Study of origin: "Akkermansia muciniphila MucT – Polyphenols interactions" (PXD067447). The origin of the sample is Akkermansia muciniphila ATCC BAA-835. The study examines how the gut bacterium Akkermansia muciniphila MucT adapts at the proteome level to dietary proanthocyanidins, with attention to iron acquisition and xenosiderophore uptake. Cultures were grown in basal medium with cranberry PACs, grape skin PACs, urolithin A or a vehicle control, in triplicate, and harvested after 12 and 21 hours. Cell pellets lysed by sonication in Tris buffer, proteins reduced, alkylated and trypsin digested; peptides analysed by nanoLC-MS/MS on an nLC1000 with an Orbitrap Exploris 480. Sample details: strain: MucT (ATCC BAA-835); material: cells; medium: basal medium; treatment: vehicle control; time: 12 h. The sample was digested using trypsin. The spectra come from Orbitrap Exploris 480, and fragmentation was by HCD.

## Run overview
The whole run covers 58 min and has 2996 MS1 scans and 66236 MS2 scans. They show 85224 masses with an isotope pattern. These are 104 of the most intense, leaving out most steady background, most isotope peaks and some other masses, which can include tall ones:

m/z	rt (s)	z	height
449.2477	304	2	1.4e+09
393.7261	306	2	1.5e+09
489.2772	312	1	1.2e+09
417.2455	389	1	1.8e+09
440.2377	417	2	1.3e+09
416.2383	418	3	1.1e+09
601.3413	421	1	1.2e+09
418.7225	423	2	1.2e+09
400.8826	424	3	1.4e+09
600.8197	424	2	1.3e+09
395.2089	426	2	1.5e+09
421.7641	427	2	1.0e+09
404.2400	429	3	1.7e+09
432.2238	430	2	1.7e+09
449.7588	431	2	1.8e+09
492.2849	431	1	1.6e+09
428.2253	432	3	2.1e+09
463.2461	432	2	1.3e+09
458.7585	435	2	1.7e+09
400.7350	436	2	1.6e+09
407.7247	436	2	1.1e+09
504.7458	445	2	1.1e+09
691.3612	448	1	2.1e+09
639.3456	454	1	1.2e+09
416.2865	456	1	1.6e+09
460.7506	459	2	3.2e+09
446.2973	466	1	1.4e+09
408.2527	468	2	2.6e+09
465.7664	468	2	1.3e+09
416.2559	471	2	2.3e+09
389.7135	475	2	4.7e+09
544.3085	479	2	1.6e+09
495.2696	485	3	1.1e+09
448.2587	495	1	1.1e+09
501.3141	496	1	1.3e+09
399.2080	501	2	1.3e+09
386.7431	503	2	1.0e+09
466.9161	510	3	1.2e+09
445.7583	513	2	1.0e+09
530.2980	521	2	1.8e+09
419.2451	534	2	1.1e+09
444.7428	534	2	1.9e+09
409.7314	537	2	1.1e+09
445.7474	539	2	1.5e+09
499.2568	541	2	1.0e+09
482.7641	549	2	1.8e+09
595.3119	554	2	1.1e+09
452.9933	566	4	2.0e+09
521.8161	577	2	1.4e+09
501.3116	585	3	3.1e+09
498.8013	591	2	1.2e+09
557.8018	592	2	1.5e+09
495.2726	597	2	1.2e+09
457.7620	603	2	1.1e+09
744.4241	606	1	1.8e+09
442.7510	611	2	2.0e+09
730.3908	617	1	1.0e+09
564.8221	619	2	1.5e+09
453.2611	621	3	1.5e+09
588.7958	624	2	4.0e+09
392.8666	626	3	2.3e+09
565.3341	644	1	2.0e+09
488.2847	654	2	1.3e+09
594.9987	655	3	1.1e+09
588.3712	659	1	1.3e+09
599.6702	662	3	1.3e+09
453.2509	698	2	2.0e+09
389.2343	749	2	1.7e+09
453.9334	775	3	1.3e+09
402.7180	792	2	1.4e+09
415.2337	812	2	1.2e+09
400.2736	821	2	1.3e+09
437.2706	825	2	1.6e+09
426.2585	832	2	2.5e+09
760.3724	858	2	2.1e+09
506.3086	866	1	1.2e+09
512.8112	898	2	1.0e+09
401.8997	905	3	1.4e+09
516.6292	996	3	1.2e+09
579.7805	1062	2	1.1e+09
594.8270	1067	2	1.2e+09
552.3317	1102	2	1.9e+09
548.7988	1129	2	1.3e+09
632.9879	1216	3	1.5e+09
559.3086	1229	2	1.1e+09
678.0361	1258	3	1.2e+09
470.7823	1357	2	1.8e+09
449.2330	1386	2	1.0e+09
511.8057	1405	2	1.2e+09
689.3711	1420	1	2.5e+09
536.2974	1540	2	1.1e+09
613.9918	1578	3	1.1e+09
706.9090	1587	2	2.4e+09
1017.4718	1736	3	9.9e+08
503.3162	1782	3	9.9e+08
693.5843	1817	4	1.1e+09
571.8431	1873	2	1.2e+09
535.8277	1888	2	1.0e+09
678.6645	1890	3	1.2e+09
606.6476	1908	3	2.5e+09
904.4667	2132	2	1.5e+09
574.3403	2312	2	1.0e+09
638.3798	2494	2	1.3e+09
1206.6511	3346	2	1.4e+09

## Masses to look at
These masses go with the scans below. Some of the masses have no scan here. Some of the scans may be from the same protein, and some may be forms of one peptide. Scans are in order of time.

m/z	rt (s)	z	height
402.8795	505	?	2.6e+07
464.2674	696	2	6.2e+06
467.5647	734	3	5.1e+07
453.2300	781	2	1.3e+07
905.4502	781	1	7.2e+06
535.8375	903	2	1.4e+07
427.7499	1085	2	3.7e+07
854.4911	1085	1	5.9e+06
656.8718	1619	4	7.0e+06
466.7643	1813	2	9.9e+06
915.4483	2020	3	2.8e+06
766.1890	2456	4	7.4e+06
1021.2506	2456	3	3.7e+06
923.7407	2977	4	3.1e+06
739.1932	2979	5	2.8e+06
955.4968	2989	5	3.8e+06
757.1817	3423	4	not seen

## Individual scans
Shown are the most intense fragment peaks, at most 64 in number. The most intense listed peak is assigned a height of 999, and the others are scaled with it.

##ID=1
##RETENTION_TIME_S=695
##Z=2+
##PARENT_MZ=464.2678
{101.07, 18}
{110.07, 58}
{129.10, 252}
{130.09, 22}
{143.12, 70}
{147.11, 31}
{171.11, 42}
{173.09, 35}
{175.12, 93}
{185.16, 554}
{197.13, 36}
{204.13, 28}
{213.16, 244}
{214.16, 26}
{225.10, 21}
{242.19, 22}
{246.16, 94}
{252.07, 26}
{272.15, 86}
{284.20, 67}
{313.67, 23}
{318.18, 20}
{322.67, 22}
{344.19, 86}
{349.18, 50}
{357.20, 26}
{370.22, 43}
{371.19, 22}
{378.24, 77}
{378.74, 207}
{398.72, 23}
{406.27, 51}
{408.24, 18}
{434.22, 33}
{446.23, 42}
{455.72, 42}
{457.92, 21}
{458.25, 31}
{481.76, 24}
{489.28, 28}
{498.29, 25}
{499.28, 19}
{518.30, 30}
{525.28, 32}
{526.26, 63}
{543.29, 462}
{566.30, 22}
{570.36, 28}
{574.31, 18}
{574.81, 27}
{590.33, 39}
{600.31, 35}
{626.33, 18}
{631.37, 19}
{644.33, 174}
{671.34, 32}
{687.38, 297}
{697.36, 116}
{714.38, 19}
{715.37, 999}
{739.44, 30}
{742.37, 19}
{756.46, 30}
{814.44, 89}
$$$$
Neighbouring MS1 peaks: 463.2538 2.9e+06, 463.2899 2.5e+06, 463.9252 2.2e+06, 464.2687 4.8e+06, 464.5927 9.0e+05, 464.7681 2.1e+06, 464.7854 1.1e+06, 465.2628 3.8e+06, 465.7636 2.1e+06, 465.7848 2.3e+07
Assignment: LVATPAEAR
P(correct): 99%
Competing matches: none close
Protein: LUD domain-containing protein (Amuc_1287, B2URM7)
Annotation:
  143.12 int. VA-CO
  171.11 int. VA
  173.09 int. AT
  175.12 y1
  185.16 a2
  213.16 b2
  246.16 y2
  272.15 y5++
  284.20 b3
  313.67 y6-H2O++
  322.67 y6++
  349.18 y7-H2O++
  398.72 y8-H2O++
  446.23 y4
  525.28 y5-H2O
  526.26 y5-NH3
  543.29 y5
  626.33 y6-H2O
  644.33 y6
  697.36 y7-H2O
  715.37 y7
  814.44 y8

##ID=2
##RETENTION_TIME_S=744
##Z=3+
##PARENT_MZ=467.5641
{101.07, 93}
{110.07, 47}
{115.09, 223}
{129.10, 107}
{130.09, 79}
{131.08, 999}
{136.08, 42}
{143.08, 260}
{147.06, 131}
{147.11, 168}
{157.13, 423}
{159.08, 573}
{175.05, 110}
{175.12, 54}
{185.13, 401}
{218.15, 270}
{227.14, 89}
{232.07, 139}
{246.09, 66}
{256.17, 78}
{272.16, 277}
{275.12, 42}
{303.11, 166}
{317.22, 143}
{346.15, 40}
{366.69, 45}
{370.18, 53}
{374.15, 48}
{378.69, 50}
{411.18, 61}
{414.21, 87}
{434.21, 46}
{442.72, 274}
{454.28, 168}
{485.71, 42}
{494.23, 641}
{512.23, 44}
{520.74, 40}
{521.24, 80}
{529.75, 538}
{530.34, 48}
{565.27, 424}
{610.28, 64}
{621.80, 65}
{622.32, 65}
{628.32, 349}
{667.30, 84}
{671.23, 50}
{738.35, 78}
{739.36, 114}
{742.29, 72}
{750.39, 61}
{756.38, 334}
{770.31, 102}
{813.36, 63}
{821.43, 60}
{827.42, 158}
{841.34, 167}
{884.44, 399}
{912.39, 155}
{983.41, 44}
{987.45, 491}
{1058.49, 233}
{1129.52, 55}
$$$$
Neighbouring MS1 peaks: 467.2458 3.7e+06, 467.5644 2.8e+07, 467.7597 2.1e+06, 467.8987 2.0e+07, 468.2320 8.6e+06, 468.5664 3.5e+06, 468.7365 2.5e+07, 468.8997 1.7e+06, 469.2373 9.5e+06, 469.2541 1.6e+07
Assignment: no confident match

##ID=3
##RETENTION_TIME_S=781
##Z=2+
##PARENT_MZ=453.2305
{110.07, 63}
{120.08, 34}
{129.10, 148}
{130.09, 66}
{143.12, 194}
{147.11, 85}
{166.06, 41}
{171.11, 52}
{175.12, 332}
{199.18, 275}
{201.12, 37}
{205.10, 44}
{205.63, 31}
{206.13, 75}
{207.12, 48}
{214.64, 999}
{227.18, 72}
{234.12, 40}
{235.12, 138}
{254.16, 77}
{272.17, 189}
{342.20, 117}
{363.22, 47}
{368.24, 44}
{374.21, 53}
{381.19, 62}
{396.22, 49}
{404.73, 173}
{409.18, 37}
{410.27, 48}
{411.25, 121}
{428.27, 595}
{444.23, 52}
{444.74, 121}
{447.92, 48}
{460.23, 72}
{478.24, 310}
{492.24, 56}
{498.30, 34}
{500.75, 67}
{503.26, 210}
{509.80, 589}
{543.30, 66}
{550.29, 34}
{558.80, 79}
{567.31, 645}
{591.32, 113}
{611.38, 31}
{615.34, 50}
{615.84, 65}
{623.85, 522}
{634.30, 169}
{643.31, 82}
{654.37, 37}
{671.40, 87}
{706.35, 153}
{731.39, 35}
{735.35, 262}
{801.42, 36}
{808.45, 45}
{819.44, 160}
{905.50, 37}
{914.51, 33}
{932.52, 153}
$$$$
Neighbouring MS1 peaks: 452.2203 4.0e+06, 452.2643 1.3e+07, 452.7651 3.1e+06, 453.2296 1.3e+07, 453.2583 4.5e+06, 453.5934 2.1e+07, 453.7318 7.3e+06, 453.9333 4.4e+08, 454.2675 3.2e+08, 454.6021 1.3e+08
Assignment: GLTMEQAR
P(correct): 90%
Competing matches: none close
Protein: Uncharacterized protein (Amuc_0353, B2UMY6)
Annotation:
  143.12 a2
  171.11 b2
  175.12 y1
  374.21 y3
  444.23 precursor-H2O++
  503.26 y4
  634.30 y5
  735.35 y6
Apparently also in the isolation window: ILDLPHKDPRR [z=3] - b2 227.18, b3 342.20, y3 428.27, y4 543.30, y5 671.40, y6 808.45, y7 905.50, b8 932.52

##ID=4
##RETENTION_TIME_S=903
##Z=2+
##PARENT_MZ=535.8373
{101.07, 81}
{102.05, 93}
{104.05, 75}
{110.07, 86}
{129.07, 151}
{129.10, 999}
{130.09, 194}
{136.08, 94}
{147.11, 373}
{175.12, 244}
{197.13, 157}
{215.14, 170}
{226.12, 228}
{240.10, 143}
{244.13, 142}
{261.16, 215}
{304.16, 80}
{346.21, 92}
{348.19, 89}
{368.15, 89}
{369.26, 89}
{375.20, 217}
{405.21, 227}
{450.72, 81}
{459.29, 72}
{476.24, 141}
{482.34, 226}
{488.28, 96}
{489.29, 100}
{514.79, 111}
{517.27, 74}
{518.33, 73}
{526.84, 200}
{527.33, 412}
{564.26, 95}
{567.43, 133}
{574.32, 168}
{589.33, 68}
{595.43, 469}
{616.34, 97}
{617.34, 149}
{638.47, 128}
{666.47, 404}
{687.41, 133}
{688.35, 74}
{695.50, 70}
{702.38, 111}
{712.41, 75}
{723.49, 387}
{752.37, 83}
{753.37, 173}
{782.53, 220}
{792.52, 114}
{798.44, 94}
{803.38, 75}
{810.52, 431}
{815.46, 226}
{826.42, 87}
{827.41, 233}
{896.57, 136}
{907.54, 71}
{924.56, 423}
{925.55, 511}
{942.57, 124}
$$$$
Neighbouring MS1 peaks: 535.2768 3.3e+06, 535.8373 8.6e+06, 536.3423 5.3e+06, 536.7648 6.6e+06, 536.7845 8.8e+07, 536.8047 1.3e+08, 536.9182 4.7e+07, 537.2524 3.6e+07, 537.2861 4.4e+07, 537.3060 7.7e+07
Assignment: RVILLAGSNK
P(correct): 99%
Competing matches: none close
Protein: LUD domain-containing protein (Amuc_1287, B2URM7)
Annotation:
  101.07 int. AG-CO
  129.07 int. AG
  129.10 y1-H2O
  130.09 y1-NH3
  147.11 y1
  244.13 y2-NH3
  261.16 y2
  348.19 y3
  369.26 b3
  405.21 y4
  476.24 y5
  482.34 b4
  527.33 precursor-NH3++
  567.43 a5
  589.33 y6
  595.43 b5
  638.47 a6
  666.47 b6
  723.49 b7
  810.52 b8
  896.57 a9
  907.54 b9-NH3
  924.56 b9
Apparently also in the isolation window: EQQLDLAQK [z=2] - y3 346.21, y4 459.29, y5 574.32, y6 687.41, y7 815.46

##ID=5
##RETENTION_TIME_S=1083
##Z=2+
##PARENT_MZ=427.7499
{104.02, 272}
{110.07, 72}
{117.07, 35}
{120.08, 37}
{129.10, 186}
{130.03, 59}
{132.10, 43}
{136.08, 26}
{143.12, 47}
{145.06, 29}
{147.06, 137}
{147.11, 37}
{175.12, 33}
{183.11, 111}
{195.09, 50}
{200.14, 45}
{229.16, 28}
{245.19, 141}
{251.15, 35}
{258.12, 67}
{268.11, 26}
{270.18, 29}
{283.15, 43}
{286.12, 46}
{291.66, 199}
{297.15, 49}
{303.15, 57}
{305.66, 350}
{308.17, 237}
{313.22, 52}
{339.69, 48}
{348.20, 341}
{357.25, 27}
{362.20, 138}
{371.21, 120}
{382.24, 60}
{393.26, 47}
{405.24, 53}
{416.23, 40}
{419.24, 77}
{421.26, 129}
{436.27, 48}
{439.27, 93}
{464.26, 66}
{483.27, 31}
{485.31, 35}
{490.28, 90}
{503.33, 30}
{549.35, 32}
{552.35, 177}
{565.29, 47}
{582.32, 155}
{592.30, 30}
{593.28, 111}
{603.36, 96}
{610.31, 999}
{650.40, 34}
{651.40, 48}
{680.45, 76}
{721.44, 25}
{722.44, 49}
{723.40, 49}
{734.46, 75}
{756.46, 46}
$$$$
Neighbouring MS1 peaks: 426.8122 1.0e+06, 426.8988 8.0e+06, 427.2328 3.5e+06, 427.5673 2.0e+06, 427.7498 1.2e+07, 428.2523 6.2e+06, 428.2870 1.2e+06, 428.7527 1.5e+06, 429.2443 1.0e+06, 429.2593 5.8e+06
Assignment: C[Propionamide]KLGHIL
P(correct): 90%
Competing matches: none close
Protein: Riboflavin biosynthesis protein RibBA (ribBA, B2UNE8)
Annotation:
  110.07 imm H
  132.10 y1
  147.06 a1
  195.09 int. GH
  245.19 y2
  251.15 int. HI
  286.12 b2-NH3
  297.15 b5-NH3++
  303.15 b2
  305.66 b5++
  308.17 int. LGH
  362.20 b6++
  382.24 y3
  416.23 b3
  419.24 precursor-NH3++
  421.26 y4-H2O
  436.27 int. KLGH
  439.27 y4
  552.35 y5
  582.32 a5
  592.30 b5-H2O
  593.28 b5-NH3
  610.31 b5
  680.45 y6
  723.40 b6

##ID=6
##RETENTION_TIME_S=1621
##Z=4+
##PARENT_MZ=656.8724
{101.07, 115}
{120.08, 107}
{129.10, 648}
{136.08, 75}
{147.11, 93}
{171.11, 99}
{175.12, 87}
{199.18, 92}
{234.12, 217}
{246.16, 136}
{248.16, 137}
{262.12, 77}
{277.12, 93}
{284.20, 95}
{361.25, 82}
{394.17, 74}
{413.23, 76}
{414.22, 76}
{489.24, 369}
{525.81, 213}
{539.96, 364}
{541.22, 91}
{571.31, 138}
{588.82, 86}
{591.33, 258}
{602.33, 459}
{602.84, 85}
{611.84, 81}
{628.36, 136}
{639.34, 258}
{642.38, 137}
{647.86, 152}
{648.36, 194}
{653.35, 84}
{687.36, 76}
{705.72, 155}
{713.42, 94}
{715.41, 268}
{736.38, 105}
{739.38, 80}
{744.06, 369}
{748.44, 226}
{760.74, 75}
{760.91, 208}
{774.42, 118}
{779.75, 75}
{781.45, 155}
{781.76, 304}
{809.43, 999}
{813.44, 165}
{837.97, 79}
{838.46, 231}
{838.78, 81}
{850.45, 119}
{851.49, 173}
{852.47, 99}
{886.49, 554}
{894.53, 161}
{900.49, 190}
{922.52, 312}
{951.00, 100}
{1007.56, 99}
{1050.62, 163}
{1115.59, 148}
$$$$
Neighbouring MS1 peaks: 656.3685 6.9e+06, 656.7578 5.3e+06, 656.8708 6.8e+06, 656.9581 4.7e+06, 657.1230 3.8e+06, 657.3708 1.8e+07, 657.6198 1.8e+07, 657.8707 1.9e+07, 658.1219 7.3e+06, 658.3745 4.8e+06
Assignment: ITEQVPLIIPPNEQNSKYLATKK
P(correct): 90%
Competing matches: none close
Protein: Riboflavin biosynthesis protein RibBA (ribBA, B2UNE8)
Annotation:
  101.07 imm Q
  129.10 y1-H2O
  136.08 imm Y
  147.11 y1
  539.96 y14+++
  571.31 b5
  760.91 y13++
  781.45 b7
  809.43 y14++
  894.53 b8
  922.52 y16++
Apparently also in the isolation window: KGELTLAQTGMKDVPREEKPAVGQLLNEAR [z=5] - y1 175.12, y2 246.16, y4 489.24, y5 602.33, b7 713.42, y6 715.41, y8 900.49

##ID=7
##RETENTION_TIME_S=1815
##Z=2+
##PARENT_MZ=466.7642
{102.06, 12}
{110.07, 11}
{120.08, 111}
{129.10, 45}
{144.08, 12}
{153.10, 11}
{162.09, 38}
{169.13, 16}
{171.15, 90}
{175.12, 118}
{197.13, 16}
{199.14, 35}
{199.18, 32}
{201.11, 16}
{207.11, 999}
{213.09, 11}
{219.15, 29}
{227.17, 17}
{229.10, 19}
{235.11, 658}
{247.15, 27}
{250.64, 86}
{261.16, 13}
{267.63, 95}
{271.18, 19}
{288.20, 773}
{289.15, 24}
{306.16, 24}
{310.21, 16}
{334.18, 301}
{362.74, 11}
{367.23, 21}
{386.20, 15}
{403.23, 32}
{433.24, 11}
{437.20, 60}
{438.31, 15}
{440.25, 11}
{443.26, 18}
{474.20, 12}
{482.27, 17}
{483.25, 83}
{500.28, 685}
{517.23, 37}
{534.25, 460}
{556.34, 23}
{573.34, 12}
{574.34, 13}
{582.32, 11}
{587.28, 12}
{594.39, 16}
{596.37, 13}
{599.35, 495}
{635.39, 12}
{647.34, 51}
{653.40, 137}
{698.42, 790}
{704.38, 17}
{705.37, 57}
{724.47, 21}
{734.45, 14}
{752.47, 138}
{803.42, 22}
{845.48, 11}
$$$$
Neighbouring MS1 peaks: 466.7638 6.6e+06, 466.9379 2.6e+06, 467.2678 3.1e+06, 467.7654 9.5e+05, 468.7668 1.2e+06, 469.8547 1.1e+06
Assignment: SFVVPDLR
P(correct): 99%
Competing matches: none close
Protein: LUD domain-containing protein (Amuc_1287, B2URM7)
Annotation:
  120.08 imm F
  169.13 int. VP-CO
  171.15 int. VV-CO
  175.12 y1
  197.13 int. VP
  199.14 int. VV
  207.11 a2
  213.09 int. PD
  219.15 int. FV-CO
  235.11 b2
  247.15 int. FV
  250.64 y4++
  271.18 y2-NH3
  288.20 y2
  334.18 b3
  386.20 y3-NH3
  403.23 y3
  433.24 b4
  482.27 y4-H2O
  483.25 y4-NH3
  500.28 y4
  582.32 y5-NH3
  599.35 y5
  698.42 y6

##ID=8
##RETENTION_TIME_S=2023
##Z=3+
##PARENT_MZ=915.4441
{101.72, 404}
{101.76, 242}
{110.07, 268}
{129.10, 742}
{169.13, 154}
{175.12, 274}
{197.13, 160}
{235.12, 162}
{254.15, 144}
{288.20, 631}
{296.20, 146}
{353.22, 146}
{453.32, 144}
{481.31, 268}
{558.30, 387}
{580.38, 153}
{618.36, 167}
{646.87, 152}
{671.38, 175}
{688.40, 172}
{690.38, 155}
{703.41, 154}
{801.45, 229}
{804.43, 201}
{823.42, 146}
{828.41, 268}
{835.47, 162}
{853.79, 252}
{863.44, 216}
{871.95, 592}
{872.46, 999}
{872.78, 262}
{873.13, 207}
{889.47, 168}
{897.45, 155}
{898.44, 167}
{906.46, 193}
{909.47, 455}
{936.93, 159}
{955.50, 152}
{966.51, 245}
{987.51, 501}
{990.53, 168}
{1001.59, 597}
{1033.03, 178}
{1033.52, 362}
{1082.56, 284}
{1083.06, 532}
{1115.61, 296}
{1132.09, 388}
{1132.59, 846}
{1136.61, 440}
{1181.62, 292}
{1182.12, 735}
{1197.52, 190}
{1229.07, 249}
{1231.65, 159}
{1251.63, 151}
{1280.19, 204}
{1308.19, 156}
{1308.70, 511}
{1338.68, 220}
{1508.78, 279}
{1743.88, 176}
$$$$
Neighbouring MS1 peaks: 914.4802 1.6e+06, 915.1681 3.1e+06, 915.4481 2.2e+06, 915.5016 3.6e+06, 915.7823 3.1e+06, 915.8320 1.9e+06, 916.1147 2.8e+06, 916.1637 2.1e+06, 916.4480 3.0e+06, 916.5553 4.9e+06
Assignment: EFRPSSASYGDSMTLKDAGILDDLR
P(correct): 90%
Competing matches: none close
Protein: LUD domain-containing protein (Amuc_1287, B2URM7)
Annotation:
  175.12 y1
  288.20 y2
  801.45 y7
  936.93 b17++
  987.51 y9
  1115.61 y10
  1197.52 b11
  1229.07 b23++
Apparently also in the isolation window: KGPVVVVANHPHGLSDGIMFGELLTR [z=3] - b5 481.31, b6 580.38, y6 688.40, y7 835.47, y8 966.51, b10 1001.59, y10 1136.61, y14 1508.78

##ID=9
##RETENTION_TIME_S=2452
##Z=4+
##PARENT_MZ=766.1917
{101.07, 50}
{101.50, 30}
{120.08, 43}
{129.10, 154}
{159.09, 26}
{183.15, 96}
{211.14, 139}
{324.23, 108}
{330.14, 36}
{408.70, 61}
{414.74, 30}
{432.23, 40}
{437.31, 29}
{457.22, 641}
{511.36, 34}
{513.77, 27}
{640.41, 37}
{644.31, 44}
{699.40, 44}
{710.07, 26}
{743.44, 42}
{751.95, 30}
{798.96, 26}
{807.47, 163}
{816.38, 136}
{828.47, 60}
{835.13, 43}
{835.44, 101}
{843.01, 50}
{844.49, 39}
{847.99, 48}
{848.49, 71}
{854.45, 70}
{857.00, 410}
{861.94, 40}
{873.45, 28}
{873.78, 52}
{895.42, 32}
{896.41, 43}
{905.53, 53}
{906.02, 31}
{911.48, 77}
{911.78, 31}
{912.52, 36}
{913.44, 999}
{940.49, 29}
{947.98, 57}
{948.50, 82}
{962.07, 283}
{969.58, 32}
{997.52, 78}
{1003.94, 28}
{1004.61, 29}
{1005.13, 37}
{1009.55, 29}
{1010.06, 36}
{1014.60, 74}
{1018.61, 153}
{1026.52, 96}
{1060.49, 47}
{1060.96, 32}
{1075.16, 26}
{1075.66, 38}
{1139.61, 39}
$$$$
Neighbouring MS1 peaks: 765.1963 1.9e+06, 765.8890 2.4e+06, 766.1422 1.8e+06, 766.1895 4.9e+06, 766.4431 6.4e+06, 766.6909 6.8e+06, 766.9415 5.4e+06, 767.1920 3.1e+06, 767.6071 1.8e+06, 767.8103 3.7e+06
Assignment: KIVGLEGFGIKITEQVPLIIPPNEQNSK
P(correct): 90%
Competing matches: none close
Protein: Riboflavin biosynthesis protein RibBA (ribBA, B2UNE8)
Annotation:
  101.07 imm Q
  120.08 imm F
  129.10 y1-H2O
  183.15 int. PL-CO
  211.14 int. PL
  324.23 b3-NH3
  330.14 int. QNS
  408.70 y7++
  437.31 int. PLII
  457.22 y8++
  511.36 b5
  513.77 y9++
  640.41 b6
  743.44 b14++
  798.96 b15-NH3++
  807.47 b15++
  816.38 y7
  844.49 b8
  847.99 b16-H2O++
  848.49 b16-NH3++
  857.00 b16++
  895.42 y8-H2O
  896.41 y8-NH3
  905.53 b17++
  913.44 y8
  962.07 b18++
  1014.60 b10
  1018.61 b19++
  1026.52 y9
  1075.16 b20++
  1075.66 b20++ isotope
  1139.61 y10

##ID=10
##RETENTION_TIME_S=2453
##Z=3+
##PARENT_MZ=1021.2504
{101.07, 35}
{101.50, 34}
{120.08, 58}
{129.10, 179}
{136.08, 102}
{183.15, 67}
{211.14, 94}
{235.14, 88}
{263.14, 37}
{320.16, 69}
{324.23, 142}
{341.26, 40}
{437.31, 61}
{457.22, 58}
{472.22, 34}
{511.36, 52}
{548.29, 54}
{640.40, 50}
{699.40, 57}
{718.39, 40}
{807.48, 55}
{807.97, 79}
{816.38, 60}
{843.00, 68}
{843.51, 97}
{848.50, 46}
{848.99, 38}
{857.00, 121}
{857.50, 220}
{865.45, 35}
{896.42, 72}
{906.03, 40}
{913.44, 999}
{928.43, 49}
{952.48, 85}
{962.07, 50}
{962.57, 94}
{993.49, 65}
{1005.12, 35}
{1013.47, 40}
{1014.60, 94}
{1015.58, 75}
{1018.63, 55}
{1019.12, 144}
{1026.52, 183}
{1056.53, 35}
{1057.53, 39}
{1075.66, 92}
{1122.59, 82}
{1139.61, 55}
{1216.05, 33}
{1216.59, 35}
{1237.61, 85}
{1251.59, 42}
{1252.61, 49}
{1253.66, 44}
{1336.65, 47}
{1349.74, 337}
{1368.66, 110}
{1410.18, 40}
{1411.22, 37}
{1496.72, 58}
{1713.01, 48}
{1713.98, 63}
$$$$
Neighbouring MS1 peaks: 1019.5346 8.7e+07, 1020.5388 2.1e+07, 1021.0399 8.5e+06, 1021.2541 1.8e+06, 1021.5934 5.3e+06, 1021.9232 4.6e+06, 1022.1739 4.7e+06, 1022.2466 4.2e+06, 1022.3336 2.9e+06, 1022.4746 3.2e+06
Same neutral mass as scan 9, in a different charge state and at about the same time. Recurring here: scan 9's b16++, b18++, b19++, y7, y8, y8++, y9 and y10.
Assignment: KIVGLEGFGIKITEQVPLIIPPNEQNSK
P(correct): 90%
Competing matches: none close
Protein: Riboflavin biosynthesis protein RibBA (ribBA, B2UNE8)
Annotation:
  101.07 imm Q
  120.08 imm F
  129.10 y1-H2O
  183.15 int. PL-CO
  211.14 int. PL
  324.23 b3-NH3
  341.26 b3
  437.31 int. PLII
  457.22 y8++
  511.36 b5
  640.40 b6
  807.48 b15++
  816.38 y7
  848.50 b16-NH3++
  857.00 b16++
  857.50 b16++ isotope
  896.42 y8-NH3
  913.44 y8
  962.07 b18++
  962.57 b18++ isotope
  1014.60 b10
  1015.58 precursor-NH3+++
  1018.63 b19++
  1026.52 y9
  1122.59 y10-NH3
  1139.61 y10
  1349.74 y12
  1713.01 b16

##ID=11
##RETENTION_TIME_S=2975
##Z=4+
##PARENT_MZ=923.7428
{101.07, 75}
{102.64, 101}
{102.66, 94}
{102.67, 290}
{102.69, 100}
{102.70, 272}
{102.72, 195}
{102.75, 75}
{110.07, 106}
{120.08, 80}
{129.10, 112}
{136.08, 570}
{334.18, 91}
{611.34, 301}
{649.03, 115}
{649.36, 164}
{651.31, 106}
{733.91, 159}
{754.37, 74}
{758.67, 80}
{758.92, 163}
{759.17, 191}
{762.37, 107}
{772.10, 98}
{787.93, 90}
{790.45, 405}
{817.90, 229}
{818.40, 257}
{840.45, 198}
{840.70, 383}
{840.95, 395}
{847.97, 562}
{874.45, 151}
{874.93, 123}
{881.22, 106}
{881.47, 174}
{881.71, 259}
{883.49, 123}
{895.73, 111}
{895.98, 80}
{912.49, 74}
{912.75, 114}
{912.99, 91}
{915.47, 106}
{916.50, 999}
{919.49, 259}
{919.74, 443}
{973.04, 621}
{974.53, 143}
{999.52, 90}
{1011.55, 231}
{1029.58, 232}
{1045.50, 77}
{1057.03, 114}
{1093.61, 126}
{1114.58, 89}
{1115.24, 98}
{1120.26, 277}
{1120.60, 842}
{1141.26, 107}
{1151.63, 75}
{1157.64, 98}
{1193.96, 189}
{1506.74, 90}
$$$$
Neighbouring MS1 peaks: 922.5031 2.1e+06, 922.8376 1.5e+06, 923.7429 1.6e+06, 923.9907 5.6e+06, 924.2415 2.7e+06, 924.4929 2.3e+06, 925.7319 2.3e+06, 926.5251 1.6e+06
Assignment: LGYPDDLRDYGIGAQILHDLGANQLRLLTNNPR
P(correct): 90%
Competing matches: none close
Protein: Riboflavin biosynthesis protein RibBA (ribBA, B2UNE8)
Annotation:
  101.07 imm Q
  110.07 imm H
  136.08 imm Y
  334.18 b3
  611.34 y16+++
  649.03 y17+++
  649.36 y17+++ isotope
  733.91 y13++
  772.10 y21+++
  790.45 y14++
  817.90 b15++
  818.40 b15++ isotope
  840.45 y30++++
  840.70 y30++++ isotope
  840.95 y30++++ 2nd isotope
  847.97 y15++
  874.45 b16++
  881.22 y31++++
  881.47 y31++++ isotope
  881.71 y31++++ 2nd isotope
  916.50 y16++
  919.49 precursor-NH3++++
  919.74 precursor-NH3++++ isotope
  973.04 y17++
  999.52 b18++
  1029.58 y18++
  1045.50 b9
  1057.03 b19++
  1093.61 y19++
  1120.26 y30+++
  1120.60 y30+++ isotope
  1157.64 y21++
  1506.74 b14

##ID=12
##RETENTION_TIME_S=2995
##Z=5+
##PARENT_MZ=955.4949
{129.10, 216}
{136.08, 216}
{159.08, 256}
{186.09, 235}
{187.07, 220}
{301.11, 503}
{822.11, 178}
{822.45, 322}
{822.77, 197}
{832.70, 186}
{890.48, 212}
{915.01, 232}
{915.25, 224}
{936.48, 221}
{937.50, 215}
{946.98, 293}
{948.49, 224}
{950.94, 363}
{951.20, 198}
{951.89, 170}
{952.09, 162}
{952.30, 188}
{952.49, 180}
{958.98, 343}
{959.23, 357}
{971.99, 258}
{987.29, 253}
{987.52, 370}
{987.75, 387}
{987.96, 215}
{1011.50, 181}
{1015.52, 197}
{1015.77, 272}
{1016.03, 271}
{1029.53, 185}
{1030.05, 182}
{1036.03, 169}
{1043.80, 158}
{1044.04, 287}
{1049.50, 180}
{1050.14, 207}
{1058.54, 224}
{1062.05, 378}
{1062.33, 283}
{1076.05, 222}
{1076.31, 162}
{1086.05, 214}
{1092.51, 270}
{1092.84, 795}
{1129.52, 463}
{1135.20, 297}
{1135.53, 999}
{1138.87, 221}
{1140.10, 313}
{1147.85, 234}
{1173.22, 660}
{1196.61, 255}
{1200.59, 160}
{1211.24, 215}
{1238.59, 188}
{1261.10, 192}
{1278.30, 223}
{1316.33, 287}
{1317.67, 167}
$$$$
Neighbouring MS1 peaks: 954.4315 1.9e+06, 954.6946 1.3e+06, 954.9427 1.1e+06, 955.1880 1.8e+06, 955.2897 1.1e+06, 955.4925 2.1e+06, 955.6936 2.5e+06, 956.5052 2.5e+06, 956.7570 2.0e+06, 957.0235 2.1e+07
Assignment: unknown

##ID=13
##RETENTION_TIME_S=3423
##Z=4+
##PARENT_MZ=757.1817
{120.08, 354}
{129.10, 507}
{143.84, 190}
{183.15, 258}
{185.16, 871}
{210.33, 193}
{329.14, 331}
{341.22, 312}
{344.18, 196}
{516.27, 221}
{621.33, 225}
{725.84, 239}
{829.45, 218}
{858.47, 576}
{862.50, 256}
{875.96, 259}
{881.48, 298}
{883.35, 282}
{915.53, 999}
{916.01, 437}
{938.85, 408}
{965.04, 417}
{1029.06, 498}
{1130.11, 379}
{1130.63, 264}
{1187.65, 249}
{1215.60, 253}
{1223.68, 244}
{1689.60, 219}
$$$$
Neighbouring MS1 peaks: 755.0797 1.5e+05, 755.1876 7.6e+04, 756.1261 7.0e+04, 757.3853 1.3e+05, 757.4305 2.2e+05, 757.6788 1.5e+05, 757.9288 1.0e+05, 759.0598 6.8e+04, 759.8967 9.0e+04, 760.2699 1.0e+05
Assignment: no confident match

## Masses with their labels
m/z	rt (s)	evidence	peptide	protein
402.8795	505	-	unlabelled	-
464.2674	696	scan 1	LVATPAEAR	LUD domain-containing protein (B2URM7)
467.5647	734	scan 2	unlabelled	-
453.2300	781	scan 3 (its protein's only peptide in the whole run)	GLTMEQAR	Uncharacterized protein (B2UMY6) (rests on one peptide)
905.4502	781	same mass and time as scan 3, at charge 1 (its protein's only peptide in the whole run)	GLTMEQAR	Uncharacterized protein (B2UMY6) (rests on one peptide)
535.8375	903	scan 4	RVILLAGSNK	LUD domain-containing protein (B2URM7)
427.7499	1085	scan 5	C[Propionamide]KLGHIL	ribBA
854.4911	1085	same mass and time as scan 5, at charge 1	C[Propionamide]KLGHIL	ribBA
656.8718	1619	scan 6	ITEQVPLIIPPNEQNSKYLATKK	ribBA
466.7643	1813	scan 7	SFVVPDLR	LUD domain-containing protein (B2URM7)
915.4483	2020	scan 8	EFRPSSASYGDSMTLKDAGILDDLR	LUD domain-containing protein (B2URM7)
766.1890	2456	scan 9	KIVGLEGFGIKITEQVPLIIPPNEQNSK	ribBA
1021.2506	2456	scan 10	KIVGLEGFGIKITEQVPLIIPPNEQNSK	ribBA
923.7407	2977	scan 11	LGYPDDLRDYGIGAQILHDLGANQLRLLTNNPR	ribBA
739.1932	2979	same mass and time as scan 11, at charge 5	LGYPDDLRDYGIGAQILHDLGANQLRLLTNNPR	ribBA
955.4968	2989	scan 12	unlabelled	-
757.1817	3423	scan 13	unlabelled	-

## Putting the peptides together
- Scans 1, 4, 7 and 8: 4 peptides of LUD domain-containing protein (Amuc_1287, B2URM7). These scans cover residues 21-28, 40-64 and 129-147 of its 210 residues.
- Scans 5, 6, 9, 10 and 11: 4 peptides of Riboflavin biosynthesis protein RibBA (ribBA, B2UNE8). These scans cover residues 327-400 of its 400 residues.